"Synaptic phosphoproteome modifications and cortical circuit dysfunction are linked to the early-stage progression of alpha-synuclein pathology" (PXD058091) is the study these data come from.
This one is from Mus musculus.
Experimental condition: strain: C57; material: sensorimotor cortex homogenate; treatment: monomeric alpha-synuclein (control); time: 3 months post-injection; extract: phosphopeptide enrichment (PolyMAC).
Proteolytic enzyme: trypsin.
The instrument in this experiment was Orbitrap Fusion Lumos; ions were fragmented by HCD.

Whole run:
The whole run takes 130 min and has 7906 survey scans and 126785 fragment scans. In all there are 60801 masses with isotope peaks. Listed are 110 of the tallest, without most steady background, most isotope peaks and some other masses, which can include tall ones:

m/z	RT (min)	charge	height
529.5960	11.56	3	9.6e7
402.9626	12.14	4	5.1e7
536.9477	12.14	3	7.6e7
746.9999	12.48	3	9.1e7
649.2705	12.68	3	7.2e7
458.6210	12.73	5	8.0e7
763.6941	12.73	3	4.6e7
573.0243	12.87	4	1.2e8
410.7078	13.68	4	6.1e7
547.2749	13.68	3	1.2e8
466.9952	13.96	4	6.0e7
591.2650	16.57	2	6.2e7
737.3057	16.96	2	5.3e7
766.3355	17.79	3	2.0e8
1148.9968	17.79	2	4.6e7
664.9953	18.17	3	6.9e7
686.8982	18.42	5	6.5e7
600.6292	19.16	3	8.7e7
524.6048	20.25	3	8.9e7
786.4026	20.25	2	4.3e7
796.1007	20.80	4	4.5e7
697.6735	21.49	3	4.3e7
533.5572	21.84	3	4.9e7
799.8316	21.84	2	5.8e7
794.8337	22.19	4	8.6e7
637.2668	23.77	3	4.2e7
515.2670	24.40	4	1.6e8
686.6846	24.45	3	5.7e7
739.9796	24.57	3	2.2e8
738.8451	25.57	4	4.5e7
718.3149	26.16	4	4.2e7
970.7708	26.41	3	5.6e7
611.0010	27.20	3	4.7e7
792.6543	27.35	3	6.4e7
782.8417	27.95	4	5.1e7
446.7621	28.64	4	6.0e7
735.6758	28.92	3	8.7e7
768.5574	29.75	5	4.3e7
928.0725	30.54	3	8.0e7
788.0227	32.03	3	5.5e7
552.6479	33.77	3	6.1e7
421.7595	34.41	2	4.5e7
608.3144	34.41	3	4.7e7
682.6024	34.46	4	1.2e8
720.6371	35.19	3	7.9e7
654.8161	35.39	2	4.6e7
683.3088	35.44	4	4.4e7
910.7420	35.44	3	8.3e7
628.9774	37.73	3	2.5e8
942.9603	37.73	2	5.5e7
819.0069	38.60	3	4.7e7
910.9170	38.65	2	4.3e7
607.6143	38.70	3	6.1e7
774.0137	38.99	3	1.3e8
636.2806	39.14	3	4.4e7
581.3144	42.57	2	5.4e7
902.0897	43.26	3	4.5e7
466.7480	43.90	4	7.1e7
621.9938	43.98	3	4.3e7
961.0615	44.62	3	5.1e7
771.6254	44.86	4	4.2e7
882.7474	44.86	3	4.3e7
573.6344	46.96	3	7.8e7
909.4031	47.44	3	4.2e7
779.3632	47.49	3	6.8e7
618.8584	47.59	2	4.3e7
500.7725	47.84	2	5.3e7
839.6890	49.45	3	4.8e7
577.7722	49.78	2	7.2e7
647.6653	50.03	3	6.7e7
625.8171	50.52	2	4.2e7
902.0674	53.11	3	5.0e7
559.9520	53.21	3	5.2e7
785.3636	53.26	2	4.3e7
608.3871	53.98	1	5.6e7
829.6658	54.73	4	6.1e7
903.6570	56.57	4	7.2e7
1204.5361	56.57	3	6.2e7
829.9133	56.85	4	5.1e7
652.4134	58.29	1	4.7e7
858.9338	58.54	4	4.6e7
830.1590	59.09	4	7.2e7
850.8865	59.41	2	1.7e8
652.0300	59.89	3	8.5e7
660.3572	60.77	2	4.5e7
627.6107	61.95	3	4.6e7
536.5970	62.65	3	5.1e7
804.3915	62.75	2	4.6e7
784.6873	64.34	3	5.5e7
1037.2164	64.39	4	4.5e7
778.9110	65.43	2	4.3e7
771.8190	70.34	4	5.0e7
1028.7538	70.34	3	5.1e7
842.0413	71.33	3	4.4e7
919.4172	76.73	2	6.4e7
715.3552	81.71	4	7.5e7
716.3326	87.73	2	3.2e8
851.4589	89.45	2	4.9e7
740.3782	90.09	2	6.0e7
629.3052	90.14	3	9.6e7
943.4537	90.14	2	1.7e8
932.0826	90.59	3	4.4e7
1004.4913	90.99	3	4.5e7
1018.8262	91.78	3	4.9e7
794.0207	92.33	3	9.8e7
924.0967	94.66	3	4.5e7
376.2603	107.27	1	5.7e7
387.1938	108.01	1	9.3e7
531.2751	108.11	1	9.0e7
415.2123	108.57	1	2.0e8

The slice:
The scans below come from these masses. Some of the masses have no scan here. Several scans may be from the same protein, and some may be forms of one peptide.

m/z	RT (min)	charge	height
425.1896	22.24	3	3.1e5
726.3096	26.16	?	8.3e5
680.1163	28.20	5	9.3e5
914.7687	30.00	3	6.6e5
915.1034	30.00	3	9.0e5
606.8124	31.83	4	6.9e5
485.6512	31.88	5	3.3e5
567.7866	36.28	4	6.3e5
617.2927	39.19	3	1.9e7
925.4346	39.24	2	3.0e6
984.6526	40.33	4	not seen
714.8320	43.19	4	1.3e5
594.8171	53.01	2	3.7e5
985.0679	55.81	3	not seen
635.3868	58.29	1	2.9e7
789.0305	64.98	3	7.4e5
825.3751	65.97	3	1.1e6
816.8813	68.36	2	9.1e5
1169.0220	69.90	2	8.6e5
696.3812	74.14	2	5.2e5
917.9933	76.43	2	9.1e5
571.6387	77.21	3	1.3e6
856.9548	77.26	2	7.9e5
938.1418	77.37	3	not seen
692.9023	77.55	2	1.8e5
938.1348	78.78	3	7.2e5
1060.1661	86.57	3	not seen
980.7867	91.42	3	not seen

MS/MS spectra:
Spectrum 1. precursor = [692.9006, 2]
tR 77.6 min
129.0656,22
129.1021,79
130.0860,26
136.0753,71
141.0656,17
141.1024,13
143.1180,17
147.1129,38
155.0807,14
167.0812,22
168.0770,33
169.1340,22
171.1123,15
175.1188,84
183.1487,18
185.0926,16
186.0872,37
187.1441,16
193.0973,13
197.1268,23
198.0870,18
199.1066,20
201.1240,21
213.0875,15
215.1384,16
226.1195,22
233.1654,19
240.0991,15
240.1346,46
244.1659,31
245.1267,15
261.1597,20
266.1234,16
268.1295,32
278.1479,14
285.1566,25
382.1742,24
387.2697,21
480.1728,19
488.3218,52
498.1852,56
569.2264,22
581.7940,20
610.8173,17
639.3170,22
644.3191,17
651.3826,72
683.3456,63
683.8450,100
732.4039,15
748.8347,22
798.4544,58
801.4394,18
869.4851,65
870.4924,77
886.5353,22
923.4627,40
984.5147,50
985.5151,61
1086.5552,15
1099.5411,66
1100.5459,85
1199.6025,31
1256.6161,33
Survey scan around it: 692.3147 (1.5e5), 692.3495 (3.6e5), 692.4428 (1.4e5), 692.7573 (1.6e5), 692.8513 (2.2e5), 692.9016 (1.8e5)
Best hit: not identified

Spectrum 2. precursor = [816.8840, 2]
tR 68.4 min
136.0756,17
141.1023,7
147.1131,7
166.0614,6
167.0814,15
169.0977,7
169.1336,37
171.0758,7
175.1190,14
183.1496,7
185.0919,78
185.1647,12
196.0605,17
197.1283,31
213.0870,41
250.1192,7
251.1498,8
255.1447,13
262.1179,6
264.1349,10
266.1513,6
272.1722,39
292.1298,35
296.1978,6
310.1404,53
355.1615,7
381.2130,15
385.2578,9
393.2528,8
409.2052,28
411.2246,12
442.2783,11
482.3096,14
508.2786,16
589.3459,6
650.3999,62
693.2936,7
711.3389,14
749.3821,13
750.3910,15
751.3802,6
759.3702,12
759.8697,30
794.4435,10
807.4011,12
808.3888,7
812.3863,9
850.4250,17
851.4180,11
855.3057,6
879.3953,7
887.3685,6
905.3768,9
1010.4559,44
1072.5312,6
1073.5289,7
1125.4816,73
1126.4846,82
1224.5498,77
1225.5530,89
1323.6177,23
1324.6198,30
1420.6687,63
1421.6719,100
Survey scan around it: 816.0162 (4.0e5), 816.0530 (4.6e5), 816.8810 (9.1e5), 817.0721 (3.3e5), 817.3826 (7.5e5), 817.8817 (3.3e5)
Best hit: DPPVVDC[Carbamidomethyl]TC[Carbamidomethyl]FGLPR (0.99)
Ion assignments: 175.1190 = y1, 272.1722 = y2, 385.2578 = y3, 442.2783 = y4, 589.3459 = y5, 749.3821 = y6, 850.4250 = y7, 1010.4559 = y8, 1125.4816 = y9, 1224.5498 = y10, 1323.6177 = y11, 1420.6687 = y12, 759.3702 = y13++, 213.0870 = b2, 310.1404 = b3, 409.2052 = b4, 508.2786 = b5, 255.1447 = y2-NH3, 292.1298 = b3-H2O, 185.0919 = a2, 381.2130 = a4, 169.1336 = int. PV-CO, 197.1283 = int. PV, 296.1978 = int. PVV, 393.2528 = int. PPVV, 411.2246 = int. PVVD, 1126.4846 = y9 iso1, 1225.5530 = y10 iso1, 1324.6198 = y11 iso1, 1421.6719 = y12 iso1

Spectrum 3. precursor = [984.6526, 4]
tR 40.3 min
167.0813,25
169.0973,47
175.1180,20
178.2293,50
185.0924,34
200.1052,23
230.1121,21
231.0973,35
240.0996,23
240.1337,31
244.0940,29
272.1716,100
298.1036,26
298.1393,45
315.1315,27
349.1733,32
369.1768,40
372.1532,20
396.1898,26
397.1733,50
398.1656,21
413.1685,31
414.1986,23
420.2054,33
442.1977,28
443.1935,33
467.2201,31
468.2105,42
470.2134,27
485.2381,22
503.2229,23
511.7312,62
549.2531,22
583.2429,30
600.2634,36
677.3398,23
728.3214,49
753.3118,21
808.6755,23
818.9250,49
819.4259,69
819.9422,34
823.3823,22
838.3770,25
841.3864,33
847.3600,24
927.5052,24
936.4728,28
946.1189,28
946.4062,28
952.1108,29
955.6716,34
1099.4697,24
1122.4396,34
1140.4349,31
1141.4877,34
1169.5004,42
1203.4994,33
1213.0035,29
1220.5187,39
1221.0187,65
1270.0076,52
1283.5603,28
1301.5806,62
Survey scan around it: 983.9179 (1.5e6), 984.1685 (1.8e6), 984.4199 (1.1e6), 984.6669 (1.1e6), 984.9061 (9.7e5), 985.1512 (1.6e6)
Best hit: QADVADQQTTELPAENGETENQS[Phospho]PAS[Phospho]EEEKEAKSD (0.55); alternatively QADVADQQT[Phospho]TELPAENGETENQSPAS[Phospho]EEEKEAKSD (0.10); alternatively QADVADQQTTELPAENGET[Phospho]ENQSPAS[Phospho]EEEKEAKSD (0.10)
Ion assignments (first sequence): 349.1733 = y3, 420.2054 = y4, 549.2531 = y5, 677.3398 = y6, 468.2105 = y8++, 200.1052 = b2, 315.1315 = b3, 414.1986 = b4, 485.2381 = b5, 600.2634 = b6, 728.3214 = b7, 1301.5806 = y12-H3PO4, 298.1036 = b3-NH3, 396.1898 = b4-H2O, 397.1733 = b4-NH3, 467.2201 = b5-H2O, 583.2429 = b6-NH3, 838.3770 = b8-H2O, 1169.5004 = b11-H2O, 1283.5603 = b12-NH3, 298.1393 = int. PAE, 372.1532 = int. DQQ

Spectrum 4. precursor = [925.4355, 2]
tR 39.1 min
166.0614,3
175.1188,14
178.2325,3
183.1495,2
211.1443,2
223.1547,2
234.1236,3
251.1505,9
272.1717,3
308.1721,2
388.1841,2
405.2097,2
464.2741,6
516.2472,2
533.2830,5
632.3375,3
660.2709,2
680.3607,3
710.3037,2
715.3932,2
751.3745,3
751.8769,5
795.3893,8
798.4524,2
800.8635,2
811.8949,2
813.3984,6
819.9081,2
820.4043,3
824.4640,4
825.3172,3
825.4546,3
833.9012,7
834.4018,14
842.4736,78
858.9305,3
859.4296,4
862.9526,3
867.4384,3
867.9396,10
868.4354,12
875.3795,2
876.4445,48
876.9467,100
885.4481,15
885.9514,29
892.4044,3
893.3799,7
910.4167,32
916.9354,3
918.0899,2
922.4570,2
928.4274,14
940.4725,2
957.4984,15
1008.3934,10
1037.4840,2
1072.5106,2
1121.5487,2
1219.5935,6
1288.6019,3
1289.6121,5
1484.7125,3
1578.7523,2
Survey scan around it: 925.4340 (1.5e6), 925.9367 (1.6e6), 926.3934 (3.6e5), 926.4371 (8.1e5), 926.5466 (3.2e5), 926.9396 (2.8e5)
Best hit: LHGRS[Phospho]FDDPIVQTER (0.99)
Ion assignments: 175.1188 = y1, 405.2097 = y3, 632.3375 = y5, 842.4736 = y7, 957.4984 = y8, 1219.5935 = y10, 251.1505 = b2, 308.1721 = b3, 464.2741 = b4, 1008.3934 = b8, 388.1841 = y3-NH3, 516.2472 = y4-NH3, 824.4640 = y7-H2O, 825.4546 = y7-NH3, 940.4725 = y8-NH3, 751.3745 = y13-H3PO4++, 819.9081 = y14-H3PO4++, 680.3607 = b6-H3PO4, 795.3893 = b7-H3PO4, 910.4167 = b8-H3PO4, 223.1547 = a2, 876.4445 = precursor-H3PO4++, 183.1495 = int. PI-CO, 211.1443 = int. PI, 751.8769 = y13-H3PO4++ iso1, 820.4043 = y14-H3PO4++ iso1, 876.9467 = precursor-H3PO4++ iso1

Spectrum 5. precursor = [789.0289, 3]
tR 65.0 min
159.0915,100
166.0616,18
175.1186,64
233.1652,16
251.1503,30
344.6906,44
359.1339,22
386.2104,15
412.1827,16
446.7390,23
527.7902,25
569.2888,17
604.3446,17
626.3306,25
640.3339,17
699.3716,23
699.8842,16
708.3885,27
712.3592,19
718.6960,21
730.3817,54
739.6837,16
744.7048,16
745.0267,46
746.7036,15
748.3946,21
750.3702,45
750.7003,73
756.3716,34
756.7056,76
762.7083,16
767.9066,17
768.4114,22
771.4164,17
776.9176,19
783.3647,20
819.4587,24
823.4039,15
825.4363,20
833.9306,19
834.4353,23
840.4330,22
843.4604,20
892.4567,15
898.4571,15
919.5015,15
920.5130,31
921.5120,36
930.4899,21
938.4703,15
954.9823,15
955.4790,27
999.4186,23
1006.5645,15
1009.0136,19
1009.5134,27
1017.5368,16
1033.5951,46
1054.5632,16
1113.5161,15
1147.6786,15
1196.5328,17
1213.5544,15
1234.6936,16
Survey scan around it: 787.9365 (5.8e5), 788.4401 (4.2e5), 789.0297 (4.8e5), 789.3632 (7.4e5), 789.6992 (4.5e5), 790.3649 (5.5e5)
Best hit: DGWNQNHFITPVST[Phospho]LERDR (0.75); alternatively DGWNQNHFITPVS[Phospho]TLERDR (0.25)
Ion assignments (first sequence): 175.1186 = y1, 344.6906 = y5++, 359.1339 = b3, 999.4186 = b8, 1213.5544 = b10, 771.4164 = y6-H3PO4, 386.2104 = y6-H3PO4++, 1054.5632 = y9-H3PO4, 527.7902 = y9-H3PO4++, 708.3885 = y12-H3PO4++, 776.9176 = y13-H3PO4++, 833.9306 = y14-H3PO4++, 954.9823 = y16-H3PO4++, 1196.5328 = b10-NH3, 756.3716 = precursor-H3PO4+++, 783.3647 = precursor-NH3+++, 159.0915 = immonium W, 756.7056 = precursor-H3PO4+++ iso1, 834.4353 = y14-H3PO4++ iso1, 955.4790 = y16-H3PO4++ iso1

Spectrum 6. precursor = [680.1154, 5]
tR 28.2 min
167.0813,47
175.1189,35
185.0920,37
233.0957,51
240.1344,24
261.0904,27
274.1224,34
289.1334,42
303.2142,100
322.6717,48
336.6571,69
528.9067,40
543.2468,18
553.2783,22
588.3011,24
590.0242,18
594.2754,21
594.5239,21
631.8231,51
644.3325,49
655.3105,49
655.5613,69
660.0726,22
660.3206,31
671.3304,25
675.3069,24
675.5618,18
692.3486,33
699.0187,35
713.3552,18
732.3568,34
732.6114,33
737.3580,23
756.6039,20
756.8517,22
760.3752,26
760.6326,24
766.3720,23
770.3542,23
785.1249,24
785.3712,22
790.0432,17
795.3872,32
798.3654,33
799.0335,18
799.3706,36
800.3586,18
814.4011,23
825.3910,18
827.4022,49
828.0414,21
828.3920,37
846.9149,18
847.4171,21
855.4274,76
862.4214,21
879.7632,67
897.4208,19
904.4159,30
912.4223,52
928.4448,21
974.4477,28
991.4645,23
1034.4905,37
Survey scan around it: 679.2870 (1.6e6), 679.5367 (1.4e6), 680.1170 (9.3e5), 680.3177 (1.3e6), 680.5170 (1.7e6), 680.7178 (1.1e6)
Best hit: EMLC[Carbamidomethyl]KPGVSSDGAEKPSVKEENVNS[Phospho]PEDKR (0.90)
Ion assignments: 175.1189 = y1, 303.2142 = y2, 644.3325 = y5, 322.6717 = y5++, 904.4159 = y15++, 799.0335 = y21+++, 828.0414 = y22+++, 912.4223 = y25+++, 261.0904 = b2, 713.3552 = y6-H3PO4, 827.4022 = y7-H3PO4, 855.4274 = y15-H3PO4++, 798.3654 = b7-H2O, 233.0957 = a2, 799.3706 = y21+++ iso1

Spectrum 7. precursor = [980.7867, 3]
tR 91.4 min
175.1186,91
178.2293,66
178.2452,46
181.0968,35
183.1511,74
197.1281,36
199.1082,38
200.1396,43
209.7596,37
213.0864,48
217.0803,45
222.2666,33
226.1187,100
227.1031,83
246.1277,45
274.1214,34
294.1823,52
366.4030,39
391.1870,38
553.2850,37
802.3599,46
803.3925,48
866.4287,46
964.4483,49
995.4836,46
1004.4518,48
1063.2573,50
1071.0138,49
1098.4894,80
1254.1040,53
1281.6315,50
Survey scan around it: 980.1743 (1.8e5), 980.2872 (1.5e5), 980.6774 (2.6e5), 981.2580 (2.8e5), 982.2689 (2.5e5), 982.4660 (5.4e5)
Best hit: no peptide assigned

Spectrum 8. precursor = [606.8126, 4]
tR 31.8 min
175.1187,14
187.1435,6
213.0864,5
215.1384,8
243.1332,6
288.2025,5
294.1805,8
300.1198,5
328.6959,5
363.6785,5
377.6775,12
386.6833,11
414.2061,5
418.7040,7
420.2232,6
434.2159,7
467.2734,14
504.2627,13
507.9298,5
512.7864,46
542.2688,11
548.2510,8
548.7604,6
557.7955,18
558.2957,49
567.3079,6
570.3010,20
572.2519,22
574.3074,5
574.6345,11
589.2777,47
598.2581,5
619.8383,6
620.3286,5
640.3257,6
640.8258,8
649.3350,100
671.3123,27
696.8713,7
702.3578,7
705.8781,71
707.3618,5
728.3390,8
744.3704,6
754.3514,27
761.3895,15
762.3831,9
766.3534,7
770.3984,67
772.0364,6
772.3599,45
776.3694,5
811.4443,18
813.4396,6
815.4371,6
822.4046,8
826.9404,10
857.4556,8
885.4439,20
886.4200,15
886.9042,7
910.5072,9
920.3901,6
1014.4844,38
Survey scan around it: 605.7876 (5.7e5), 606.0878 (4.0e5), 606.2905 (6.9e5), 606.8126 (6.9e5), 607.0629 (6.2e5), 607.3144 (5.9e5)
Best hit: RQEGAETLELSADGRPVTTHTR (0.99)
Ion assignments: 175.1187 = y1, 811.4443 = y7, 512.7864 = y9++, 570.3010 = y10++, 649.3350 = y12++, 705.8781 = y13++, 770.3984 = y14++, 826.9404 = y15++, 414.2061 = b3, 542.2688 = b5, 671.3123 = b6, 772.3599 = b7, 386.6833 = b7++, 885.4439 = b8, 1014.4844 = b9, 640.3257 = y12-H2O++, 640.8258 = y12-NH3++, 696.8713 = y13-H2O++, 761.3895 = y14-H2O++, 754.3514 = b7-H2O, 377.6775 = b7-H2O++, 434.2159 = b8-H2O++, 187.1435 = int. TL-CO, 215.1384 = int. TL, 243.1332 = int. LE

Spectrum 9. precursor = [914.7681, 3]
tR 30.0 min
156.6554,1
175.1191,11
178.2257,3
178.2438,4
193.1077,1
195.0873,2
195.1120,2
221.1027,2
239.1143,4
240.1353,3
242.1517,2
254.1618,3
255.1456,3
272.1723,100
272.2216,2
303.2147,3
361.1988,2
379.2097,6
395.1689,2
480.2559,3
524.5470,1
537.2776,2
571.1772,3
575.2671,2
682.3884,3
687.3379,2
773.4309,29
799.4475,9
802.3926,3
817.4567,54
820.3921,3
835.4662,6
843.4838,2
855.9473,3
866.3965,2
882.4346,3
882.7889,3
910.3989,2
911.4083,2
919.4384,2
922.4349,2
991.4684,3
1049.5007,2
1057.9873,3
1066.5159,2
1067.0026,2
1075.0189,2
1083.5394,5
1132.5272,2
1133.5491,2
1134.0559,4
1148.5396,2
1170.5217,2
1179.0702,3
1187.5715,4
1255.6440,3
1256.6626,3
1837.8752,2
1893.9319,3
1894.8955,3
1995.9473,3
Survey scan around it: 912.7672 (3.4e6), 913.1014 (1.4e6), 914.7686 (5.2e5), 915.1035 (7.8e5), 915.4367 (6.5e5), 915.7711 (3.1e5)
Best hit: LQHTGPADDGATRS[Phospho]PSIDSIQKDPR (0.70); alternatively LQHTGPADDGATRSPS[Phospho]IDSIQKDPR (0.10); alternatively LQHTGPADDGAT[Phospho]RSPSIDSIQKDPR (0.10)
Ion assignments (first sequence): 175.1191 = y1, 272.1723 = y2, 242.1517 = b2, 379.2097 = b3, 480.2559 = b4, 537.2776 = b5, 820.3921 = b8, 254.1618 = y2-H2O, 255.1456 = y2-NH3, 1133.5491 = y22-H3PO4++, 361.1988 = b3-H2O, 802.3926 = b8-H2O, 221.1027 = int. HT-H2O, 239.1143 = int. HT, 1134.0559 = y22-H3PO4++ iso1

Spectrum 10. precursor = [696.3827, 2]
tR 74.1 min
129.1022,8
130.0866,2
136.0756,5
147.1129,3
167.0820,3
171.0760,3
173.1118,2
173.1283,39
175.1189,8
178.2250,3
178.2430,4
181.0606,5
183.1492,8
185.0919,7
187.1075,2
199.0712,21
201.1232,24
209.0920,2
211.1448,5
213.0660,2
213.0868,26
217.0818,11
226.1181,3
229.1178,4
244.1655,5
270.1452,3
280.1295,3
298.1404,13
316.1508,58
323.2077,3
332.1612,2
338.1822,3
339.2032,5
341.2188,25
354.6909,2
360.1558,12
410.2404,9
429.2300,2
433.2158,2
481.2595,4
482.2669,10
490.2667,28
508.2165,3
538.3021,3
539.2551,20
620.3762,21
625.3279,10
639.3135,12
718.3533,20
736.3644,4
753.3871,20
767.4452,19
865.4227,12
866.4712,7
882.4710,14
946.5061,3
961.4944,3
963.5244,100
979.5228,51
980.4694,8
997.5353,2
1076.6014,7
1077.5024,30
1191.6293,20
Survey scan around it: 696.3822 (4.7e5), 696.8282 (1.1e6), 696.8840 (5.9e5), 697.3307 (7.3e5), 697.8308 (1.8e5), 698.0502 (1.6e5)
Best hit: SIDLPIQSSLYR (0.99)
Ion assignments: 175.1189 = y1, 338.1822 = y2, 538.3021 = y4, 625.3279 = y5, 753.3871 = y6, 866.4712 = y7, 963.5244 = y8, 482.2669 = y8++, 1076.6014 = y9, 1191.6293 = y10, 201.1232 = b2, 316.1508 = b3, 429.2300 = b4, 736.3644 = y6-NH3, 946.5061 = y8-NH3, 298.1404 = b3-H2O, 173.1283 = a2, 183.1492 = int. LP-CO, 211.1448 = int. LP, 229.1178 = int. ID, 339.2032 = int. PIQ, 136.0756 = immonium Y

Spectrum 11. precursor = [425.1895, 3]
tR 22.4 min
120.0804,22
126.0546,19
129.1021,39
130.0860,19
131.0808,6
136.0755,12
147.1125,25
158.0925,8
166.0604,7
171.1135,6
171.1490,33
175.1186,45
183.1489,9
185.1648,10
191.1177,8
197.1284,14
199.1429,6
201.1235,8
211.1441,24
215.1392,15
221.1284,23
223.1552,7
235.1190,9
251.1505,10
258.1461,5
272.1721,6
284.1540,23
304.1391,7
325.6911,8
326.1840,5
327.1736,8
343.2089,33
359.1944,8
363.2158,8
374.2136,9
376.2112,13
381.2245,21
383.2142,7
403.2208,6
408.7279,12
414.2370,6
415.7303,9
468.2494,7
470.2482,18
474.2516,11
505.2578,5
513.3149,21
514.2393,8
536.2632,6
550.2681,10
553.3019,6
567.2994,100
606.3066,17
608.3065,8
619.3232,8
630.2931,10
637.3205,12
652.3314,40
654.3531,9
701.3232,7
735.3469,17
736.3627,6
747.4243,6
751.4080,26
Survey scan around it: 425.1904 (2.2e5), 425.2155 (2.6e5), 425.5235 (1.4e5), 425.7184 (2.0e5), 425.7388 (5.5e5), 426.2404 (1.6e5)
Best hit: NNMS[Phospho]PHGIPAR (0.99)
Ion assignments: 175.1186 = y1, 343.2089 = y3, 513.3149 = y5, 325.6911 = y6++, 747.4243 = y7, 374.2136 = y7++, 158.0925 = y1-NH3, 326.1840 = y3-NH3, 408.7279 = y8-H3PO4++, 474.2516 = y9-H3PO4++

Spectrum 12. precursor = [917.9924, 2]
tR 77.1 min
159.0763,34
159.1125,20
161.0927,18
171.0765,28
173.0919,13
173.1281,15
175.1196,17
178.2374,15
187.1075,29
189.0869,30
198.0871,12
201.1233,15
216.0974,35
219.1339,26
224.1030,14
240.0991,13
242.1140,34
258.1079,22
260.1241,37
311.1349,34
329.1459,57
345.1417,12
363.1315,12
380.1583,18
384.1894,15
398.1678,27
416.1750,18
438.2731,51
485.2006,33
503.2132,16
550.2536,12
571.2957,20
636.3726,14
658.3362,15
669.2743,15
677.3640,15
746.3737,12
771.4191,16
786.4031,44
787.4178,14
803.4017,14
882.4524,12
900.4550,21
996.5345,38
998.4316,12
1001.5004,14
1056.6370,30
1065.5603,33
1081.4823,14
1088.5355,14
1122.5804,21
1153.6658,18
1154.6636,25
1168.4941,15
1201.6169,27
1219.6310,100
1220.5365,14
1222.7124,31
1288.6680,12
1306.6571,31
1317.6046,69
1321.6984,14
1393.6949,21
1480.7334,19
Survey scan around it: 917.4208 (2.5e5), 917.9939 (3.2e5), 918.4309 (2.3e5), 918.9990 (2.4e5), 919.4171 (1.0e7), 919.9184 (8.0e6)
Best hit: SVSQLPS[Phospho]PPLLPTPPPK (0.75); alternatively S[Phospho]VSQLPSPPLLPTPPPK (0.05); alternatively SVS[Phospho]QLPSPPLLPTPPPK (0.05)
Ion assignments (first sequence): 438.2731 = y4, 636.3726 = y6, 1056.6370 = y10, 187.1075 = b2, 1222.7124 = y12-H3PO4, 384.1894 = b4-H2O, 159.1125 = a2

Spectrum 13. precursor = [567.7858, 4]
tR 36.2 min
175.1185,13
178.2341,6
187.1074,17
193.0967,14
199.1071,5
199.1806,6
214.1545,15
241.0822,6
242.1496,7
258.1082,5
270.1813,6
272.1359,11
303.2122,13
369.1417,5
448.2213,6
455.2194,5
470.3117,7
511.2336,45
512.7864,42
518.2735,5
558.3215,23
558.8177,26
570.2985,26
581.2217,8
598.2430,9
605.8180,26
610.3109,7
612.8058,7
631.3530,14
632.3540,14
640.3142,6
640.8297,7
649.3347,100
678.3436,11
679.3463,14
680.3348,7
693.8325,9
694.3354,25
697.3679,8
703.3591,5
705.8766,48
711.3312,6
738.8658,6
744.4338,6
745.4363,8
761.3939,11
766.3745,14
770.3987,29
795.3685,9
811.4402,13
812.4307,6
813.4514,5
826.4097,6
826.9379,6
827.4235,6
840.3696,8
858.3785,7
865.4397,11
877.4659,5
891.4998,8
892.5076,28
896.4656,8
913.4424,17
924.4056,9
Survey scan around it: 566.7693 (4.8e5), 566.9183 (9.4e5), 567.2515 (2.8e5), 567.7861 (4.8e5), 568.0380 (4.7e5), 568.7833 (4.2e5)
Compared with scan 8, the neutral mass is about 156.11 Da lighter. The peaks in common include scan 8's y1, y7, y9++, y10++, y12++, y13++, y14++ and y15++. Moved by the same mass: scan 8's b9 to 858.3785 (b8 here).
Best hit: QEGAETLELSADGRPVTTHTR (0.99)
Ion assignments: 175.1185 = y1, 811.4402 = y7, 512.7864 = y9++, 570.2985 = y10++, 605.8180 = y11++, 649.3347 = y12++, 705.8766 = y13++, 770.3987 = y14++, 826.9379 = y15++, 877.4659 = y16++, 258.1082 = b2, 858.3785 = b8, 697.3679 = y6-NH3, 761.3939 = y14-H2O++, 241.0822 = b2-NH3, 369.1417 = b4-NH3, 598.2430 = b6-H2O, 711.3312 = b7-H2O, 840.3696 = b8-H2O

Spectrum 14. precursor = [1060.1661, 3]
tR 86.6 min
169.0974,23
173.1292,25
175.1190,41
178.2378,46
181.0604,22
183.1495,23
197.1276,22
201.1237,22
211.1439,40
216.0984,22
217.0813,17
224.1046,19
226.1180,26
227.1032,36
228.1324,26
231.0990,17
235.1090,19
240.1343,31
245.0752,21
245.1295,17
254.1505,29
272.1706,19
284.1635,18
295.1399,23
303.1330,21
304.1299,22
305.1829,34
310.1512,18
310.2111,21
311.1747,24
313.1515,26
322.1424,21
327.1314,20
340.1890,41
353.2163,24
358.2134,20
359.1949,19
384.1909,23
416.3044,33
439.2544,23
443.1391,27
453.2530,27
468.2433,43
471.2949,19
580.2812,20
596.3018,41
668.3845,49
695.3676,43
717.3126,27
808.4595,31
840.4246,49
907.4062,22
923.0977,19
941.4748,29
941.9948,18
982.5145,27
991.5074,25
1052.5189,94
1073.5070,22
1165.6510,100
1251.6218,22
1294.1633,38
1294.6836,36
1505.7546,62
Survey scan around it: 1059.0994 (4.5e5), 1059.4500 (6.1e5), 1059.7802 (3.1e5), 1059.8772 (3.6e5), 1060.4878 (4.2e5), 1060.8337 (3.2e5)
Best hit: ISQSEDEES[Phospho]IVGDGETKEPFLLVQYSAK (0.40); alternatively ISQS[Phospho]EDEESIVGDGETKEPFLLVQYSAK (0.35); alternatively IS[Phospho]QSEDEESIVGDGETKEPFLLVQYSAK (0.10)
Ion assignments (first sequence): 305.1829 = y3, 468.2433 = y4, 596.3018 = y5, 695.3676 = y6, 808.4595 = y7, 1165.6510 = y10, 1294.6836 = y11, 941.4748 = y17++, 201.1237 = b2, 982.5145 = y18-NH3++, 311.1747 = b3-H2O, 173.1292 = a2, 358.2134 = int. PFL, 471.2949 = int. PFLL

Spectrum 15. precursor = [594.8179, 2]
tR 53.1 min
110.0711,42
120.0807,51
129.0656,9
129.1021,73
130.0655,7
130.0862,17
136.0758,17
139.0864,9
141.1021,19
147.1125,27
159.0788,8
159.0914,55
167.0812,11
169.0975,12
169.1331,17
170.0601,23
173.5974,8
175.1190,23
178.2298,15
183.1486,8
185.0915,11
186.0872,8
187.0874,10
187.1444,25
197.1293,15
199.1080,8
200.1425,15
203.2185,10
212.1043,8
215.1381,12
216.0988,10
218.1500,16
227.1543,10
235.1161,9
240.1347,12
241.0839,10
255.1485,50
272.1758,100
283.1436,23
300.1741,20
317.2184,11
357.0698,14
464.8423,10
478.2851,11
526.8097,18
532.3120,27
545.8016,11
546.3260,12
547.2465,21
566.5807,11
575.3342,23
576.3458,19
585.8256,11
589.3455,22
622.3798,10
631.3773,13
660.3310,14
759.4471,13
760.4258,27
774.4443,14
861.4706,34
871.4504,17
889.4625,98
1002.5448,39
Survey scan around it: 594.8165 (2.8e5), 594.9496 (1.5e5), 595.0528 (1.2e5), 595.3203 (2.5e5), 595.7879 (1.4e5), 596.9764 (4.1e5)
Best hit: WLEEVSQVAK (0.99)
Ion assignments: 147.1125 = y1, 218.1500 = y2, 317.2184 = y3, 532.3120 = y5, 631.3773 = y6, 760.4258 = y7, 889.4625 = y8, 1002.5448 = y9, 300.1741 = b2, 129.1021 = y1-H2O, 130.0862 = y1-NH3, 871.4504 = y8-H2O, 272.1758 = a2, 159.0914 = immonium W

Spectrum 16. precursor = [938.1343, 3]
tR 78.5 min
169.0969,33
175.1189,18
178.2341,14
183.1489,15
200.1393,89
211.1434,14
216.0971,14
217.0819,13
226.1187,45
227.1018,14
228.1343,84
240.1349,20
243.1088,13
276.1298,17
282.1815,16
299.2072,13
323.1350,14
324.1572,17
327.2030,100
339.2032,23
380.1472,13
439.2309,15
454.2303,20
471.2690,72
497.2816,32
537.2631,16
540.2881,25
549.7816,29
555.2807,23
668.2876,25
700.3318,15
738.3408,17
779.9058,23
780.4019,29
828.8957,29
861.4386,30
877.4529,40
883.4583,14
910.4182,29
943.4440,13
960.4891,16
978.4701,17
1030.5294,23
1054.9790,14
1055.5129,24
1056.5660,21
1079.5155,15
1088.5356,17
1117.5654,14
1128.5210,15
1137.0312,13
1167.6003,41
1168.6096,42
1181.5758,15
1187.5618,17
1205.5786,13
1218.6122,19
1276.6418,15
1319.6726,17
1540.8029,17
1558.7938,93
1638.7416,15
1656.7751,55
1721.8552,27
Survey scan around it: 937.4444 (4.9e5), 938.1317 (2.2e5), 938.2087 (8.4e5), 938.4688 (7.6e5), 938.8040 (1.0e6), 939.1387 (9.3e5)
Best hit: NLVLTNGPALYPAATTSFSQKS[Phospho]PQAR (0.90)
Ion assignments: 175.1189 = y1, 471.2690 = y4, 1128.5210 = y9, 1656.7751 = y15, 828.8957 = y15++, 910.4182 = y16++, 1079.5155 = y20++, 228.1343 = b2, 327.2030 = b3, 540.2881 = y5-H3PO4, 1117.5654 = y10-H3PO4, 1218.6122 = y11-H3PO4, 1558.7938 = y15-H3PO4, 779.9058 = y15-H3PO4++, 1721.8552 = y16-H3PO4, 861.4386 = y16-H3PO4++, 200.1393 = a2, 299.2072 = a3, 169.0969 = int. PA, 216.0971 = int. TN, 226.1187 = int. PQ, 240.1349 = int. PAA, 282.1815 = int. PAL, 339.2032 = int. GPAL, 780.4019 = y15-H3PO4++ iso1

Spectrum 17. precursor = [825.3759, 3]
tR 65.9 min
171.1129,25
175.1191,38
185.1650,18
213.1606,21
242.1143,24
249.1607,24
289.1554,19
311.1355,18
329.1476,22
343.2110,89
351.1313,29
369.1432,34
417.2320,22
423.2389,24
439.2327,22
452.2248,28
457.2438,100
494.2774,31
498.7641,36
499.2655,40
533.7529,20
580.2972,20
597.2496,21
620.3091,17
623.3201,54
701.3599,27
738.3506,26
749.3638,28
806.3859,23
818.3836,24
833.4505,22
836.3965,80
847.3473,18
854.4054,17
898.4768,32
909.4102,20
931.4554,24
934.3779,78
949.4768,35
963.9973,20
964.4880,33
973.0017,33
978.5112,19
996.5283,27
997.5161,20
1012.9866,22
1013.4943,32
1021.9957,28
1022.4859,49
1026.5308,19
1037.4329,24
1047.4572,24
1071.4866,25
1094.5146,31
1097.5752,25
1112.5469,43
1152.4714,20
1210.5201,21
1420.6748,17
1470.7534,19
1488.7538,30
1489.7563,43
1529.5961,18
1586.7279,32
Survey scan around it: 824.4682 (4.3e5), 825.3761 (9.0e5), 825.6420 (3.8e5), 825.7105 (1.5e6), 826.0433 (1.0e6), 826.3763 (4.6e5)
Best hit: GLYPGSSKPS[Phospho]PIYISSYSS[Phospho]PAR (0.60); alternatively GLYPGSSKPS[Phospho]PIYISSYS[Phospho]SPAR (0.20); alternatively GLYPGS[Phospho]SKPSPIYISSYSS[Phospho]PAR (0.05); alternatively GLYPGSS[Phospho]KPSPIYISSYSS[Phospho]PAR (0.05)
Ion assignments (first sequence): 175.1191 = y1, 343.2110 = y3, 597.2496 = y5, 847.3473 = y7, 934.3779 = y8, 1047.4572 = y9, 1210.5201 = y10, 1420.6748 = y12, 171.1129 = b2, 499.2655 = y5-H3PO4, 749.3638 = y7-H3PO4, 836.3965 = y8-H3PO4, 949.4768 = y9-H3PO4, 1112.5469 = y10-H3PO4, 1586.7279 = y14-H3PO4, 1021.9957 = y19-H3PO4++, 1037.4329 = b10-NH3, 242.1143 = int. PGS, 329.1476 = int. PGSS, 457.2438 = int. PGSSK

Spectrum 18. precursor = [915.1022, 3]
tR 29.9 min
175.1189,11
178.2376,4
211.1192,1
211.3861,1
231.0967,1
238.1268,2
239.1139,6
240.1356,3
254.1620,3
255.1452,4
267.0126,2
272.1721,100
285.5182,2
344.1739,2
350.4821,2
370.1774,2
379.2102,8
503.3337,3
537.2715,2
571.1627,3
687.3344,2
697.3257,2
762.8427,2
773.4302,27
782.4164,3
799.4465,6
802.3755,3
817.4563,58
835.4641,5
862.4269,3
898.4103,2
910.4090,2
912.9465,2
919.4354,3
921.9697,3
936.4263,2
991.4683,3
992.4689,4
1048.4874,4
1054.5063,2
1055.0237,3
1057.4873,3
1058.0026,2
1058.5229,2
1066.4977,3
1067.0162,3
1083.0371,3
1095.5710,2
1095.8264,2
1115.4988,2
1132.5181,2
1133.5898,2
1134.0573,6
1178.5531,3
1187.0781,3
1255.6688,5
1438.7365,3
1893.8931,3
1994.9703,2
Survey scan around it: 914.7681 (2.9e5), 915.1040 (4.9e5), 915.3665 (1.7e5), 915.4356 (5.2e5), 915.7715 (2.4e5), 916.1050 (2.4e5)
Best hit: LQHTGPADDGATRS[Phospho]PSIDSIQKDPR at M+1 (0.60); alternatively LQHT[Phospho]GPADDGATRSPSIDSIQKDPR at M+1 (0.20); alternatively LQHTGPADDGAT[Phospho]RSPSIDSIQKDPR at M+1 (0.05)
Ion assignments (first sequence): 175.1189 = y1, 272.1721 = y2, 1255.6688 = y11, 379.2102 = b3, 1178.5531 = b22++, 254.1620 = y2-H2O, 255.1452 = y2-NH3, 370.1774 = y3-NH3, 1083.0371 = y21-H3PO4++, 1187.0781 = b23-H3PO4++, 211.1192 = int. HT-CO, 239.1139 = int. HT

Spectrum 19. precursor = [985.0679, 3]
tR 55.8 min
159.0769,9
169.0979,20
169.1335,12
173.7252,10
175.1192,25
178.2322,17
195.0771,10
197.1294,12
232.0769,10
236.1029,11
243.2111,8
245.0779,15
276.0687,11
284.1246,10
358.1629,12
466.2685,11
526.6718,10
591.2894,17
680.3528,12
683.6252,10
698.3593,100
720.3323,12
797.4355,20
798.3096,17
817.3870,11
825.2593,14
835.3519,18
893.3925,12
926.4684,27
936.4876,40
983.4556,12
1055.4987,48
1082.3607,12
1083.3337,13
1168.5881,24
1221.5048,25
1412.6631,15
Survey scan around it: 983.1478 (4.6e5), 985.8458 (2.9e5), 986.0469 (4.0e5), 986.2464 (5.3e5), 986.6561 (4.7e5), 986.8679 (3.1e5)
Best hit: HNYS[Phospho]QDAADAC[Carbamidomethyl]DIDEIEEVPTTSHR (0.50); alternatively HNY[Phospho]SQDAADAC[Carbamidomethyl]DIDEIEEVPTTSHR (0.40)
Ion assignments (first sequence): 175.1192 = y1, 698.3593 = y6, 797.4355 = y7, 926.4684 = y8, 1055.4987 = y9, 1168.5881 = y10, 1412.6631 = y12, 825.2593 = b6, 1082.3607 = b9, 680.3528 = y6-H2O, 798.3096 = b7-H3PO4, 169.1335 = int. VP-CO, 197.1294 = int. VP, 232.0769 = int. AC[Carbamidomethyl], 245.0779 = int. DE, 358.1629 = int. IDE

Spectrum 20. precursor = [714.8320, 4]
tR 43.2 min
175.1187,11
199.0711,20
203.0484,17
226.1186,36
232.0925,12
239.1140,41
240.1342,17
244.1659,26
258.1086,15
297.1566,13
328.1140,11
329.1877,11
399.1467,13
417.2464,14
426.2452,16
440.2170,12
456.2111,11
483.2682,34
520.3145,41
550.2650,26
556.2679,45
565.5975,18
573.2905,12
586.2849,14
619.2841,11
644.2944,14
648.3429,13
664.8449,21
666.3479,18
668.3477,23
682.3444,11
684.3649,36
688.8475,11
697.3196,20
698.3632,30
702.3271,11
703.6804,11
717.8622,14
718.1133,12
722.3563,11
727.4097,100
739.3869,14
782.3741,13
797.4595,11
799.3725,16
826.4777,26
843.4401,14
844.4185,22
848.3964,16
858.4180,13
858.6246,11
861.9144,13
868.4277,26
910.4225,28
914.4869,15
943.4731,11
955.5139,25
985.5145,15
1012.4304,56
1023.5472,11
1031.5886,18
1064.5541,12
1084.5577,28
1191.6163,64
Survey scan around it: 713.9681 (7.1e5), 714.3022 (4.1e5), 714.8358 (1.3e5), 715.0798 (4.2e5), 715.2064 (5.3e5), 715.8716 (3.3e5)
Best hit: ELHYGREESGEQLS[Phospho]PPVEAGQGPPGR (0.80); alternatively ELHYGREES[Phospho]GEQLSPPVEAGQGPPGR (0.05)
Ion assignments (first sequence): 175.1187 = y1, 329.1877 = y3, 426.2452 = y4, 483.2682 = y5, 668.3477 = y7, 739.3869 = y8, 868.4277 = y9, 1064.5541 = y11, 644.2944 = b11++, 722.3563 = y8-NH3, 799.3725 = b14-H3PO4++

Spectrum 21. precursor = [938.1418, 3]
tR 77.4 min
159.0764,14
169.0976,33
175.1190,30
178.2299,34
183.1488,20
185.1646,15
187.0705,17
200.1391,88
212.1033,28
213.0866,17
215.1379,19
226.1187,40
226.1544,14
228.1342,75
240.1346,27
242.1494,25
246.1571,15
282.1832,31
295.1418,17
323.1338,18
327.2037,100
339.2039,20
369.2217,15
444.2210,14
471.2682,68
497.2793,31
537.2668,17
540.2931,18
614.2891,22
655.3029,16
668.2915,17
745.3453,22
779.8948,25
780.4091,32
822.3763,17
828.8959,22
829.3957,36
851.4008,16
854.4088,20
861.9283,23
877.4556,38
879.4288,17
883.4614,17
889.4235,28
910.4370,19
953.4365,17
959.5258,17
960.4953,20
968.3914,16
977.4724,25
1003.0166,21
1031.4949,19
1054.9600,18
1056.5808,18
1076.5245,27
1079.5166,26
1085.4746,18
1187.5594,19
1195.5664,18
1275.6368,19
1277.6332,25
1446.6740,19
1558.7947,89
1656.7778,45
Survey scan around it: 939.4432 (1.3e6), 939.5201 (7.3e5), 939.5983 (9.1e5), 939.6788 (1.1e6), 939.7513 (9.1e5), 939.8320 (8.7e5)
The same precursor as scan 16. The peaks in common include scan 16's b2, b3, y1, y4, y15, y15++, y16++ and y20++.
Best hit: NLVLTNGPALYPAATTSFSQKS[Phospho]PQAR (0.85)
Ion assignments: 175.1190 = y1, 246.1571 = y2, 471.2682 = y4, 1656.7778 = y15, 828.8959 = y15++, 910.4370 = y16++, 1079.5166 = y20++, 228.1342 = b2, 327.2037 = b3, 540.2931 = y5-H3PO4, 1558.7947 = y15-H3PO4, 779.8948 = y15-H3PO4++, 1275.6368 = b24-NH3++, 200.1391 = a2, 226.1187 = int. GPA, 240.1346 = int. PAA, 282.1832 = int. PAL, 339.2039 = int. GPAL, 829.3957 = y15++ iso1

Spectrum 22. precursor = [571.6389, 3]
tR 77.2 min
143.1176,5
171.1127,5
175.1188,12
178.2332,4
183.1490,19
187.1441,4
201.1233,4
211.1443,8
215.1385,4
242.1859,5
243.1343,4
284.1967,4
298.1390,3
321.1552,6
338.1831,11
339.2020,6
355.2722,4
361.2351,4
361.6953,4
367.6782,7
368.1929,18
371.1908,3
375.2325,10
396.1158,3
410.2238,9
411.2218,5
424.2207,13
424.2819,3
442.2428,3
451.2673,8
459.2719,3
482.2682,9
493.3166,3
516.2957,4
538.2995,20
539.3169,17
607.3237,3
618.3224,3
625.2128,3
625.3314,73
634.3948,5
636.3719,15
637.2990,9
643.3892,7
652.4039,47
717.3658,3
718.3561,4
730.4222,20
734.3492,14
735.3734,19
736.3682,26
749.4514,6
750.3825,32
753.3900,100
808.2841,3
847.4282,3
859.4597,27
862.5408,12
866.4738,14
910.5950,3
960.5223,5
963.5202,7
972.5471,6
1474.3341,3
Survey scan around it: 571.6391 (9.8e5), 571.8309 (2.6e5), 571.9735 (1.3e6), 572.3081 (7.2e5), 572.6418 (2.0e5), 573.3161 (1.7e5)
Compared with scan 10, the neutral mass is about 321.14 Da heavier. Shared peaks include that scan's y1, y2, y4, y5, y6, y7, y8 and y8++. Moved by the same mass: that scan's b3 to 637.2990 (b5 here), b4 to 750.3825 (b6 here).
Best hit: IKS[Phospho]IDLPIQSSLYR (0.99)
Ion assignments: 175.1188 = y1, 338.1831 = y2, 451.2673 = y3, 538.2995 = y4, 625.3314 = y5, 753.3900 = y6, 866.4738 = y7, 963.5202 = y8, 482.2682 = y8++, 736.3682 = y12++, 242.1859 = b2, 637.2990 = b5, 750.3825 = b6, 847.4282 = b7, 424.2207 = b7++, 960.5223 = b8, 321.1552 = y2-NH3, 607.3237 = y5-H2O, 735.3734 = y6-H2O, 368.1929 = y6-H2O++, 539.3169 = b5-H3PO4, 652.4039 = b6-H3PO4, 749.4514 = b7-H3PO4, 375.2325 = b7-H3PO4++, 862.5408 = b8-H3PO4, 183.1490 = int. LP-CO, 201.1233 = int. SL, 211.1443 = int. LP, 339.2020 = int. PIQ, 396.1158 = int. S[Phospho]ID
Apparently also in the isolation window: GLIESALNLGR, charge 2, m/z 571.83; its peaks: 171.1127 = b2, 284.1967 = b3, 459.2719 = y4, 643.3892 = y6, 730.4222 = y7, 859.4597 = y8, 972.5471 = y9

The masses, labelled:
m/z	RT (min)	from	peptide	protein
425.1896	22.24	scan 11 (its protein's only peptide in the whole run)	NNMS[Phospho]PHGIPAR	Mta1 (rests on one peptide)
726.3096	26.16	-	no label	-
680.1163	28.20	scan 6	EMLC[Carbamidomethyl]KPGVSSDGAEKPSVKEENVNS[Phospho]PEDKR	Atrx
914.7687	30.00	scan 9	LQHTGPADDGATRS[Phospho]PSIDSIQKDPR (site uncertain)	Pkp4
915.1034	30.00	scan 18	LQHTGPADDGATRS[Phospho]PSIDSIQKDPR at M+1 (site uncertain)	Pkp4
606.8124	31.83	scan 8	RQEGAETLELSADGRPVTTHTR	Slc17a7
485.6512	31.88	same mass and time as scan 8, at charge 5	RQEGAETLELSADGRPVTTHTR	Slc17a7
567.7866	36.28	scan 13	QEGAETLELSADGRPVTTHTR	Slc17a7
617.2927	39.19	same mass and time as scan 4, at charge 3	LHGRS[Phospho]FDDPIVQTER	Hspa4l
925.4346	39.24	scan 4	LHGRS[Phospho]FDDPIVQTER	Hspa4l
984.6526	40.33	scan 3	QADVADQQTTELPAENGETENQS[Phospho]PAS[Phospho]EEEKEAKSD (uncertain)	Hmgn1, if the peptide is right
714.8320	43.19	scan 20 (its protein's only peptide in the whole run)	ELHYGREESGEQLS[Phospho]PPVEAGQGPPGR (site uncertain)	Zbtb16 (rests on one peptide)
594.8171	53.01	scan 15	WLEEVSQVAK	Numbl
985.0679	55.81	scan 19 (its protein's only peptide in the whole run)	HNYS[Phospho]QDAADAC[Carbamidomethyl]DIDEIEEVPTTSHR (site uncertain)	Neto1 (rests on one peptide)
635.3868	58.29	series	probably a PEG-type polymer or detergent, in a series 44.026 Da apart in neutral mass	-
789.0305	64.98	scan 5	DGWNQNHFITPVST[Phospho]LERDR (site uncertain)	Pkp4
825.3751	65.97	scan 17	GLYPGSSKPS[Phospho]PIYISSYSS[Phospho]PAR (site uncertain)	Pkp4
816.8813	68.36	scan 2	DPPVVDC[Carbamidomethyl]TC[Carbamidomethyl]FGLPR	Slc17a7
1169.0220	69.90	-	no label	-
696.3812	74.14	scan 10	SIDLPIQSSLYR	Hspa4l
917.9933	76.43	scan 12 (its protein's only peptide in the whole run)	SVSQLPS[Phospho]PPLLPTPPPK (site uncertain)	Phactr3 (rests on one peptide)
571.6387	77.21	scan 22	IKS[Phospho]IDLPIQSSLYR	Hspa4l
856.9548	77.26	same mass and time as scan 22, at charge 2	IKS[Phospho]IDLPIQSSLYR	Hspa4l
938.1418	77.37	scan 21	NLVLTNGPALYPAATTSFSQKS[Phospho]PQAR	Fam163b
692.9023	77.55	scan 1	no label	-
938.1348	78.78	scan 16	NLVLTNGPALYPAATTSFSQKS[Phospho]PQAR	Fam163b
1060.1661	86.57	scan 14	ISQSEDEES[Phospho]IVGDGETKEPFLLVQYSAK (site uncertain)	Snn
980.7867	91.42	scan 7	no label	-

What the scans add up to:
- Scans 2, 8 and 13: 3 peptides of Vesicular glutamate transporter 1 (Slc17a7, Q3TXX4). These scans cover residues 26-61 of its 560 residues.
- Scans 4, 10 and 22: 3 peptides of Heat shock 70 kDa protein 4L (Hspa4l, P48722). These scans cover residues 70-84 and 577-590 of its 838 residues.
- Scans 5, 9, 17 and 18: 3 peptides of Plakophilin-4 (Pkp4, Q68FH0). These scans cover residues 496-520, 1003-1021 and 1081-1102 of its 1190 residues.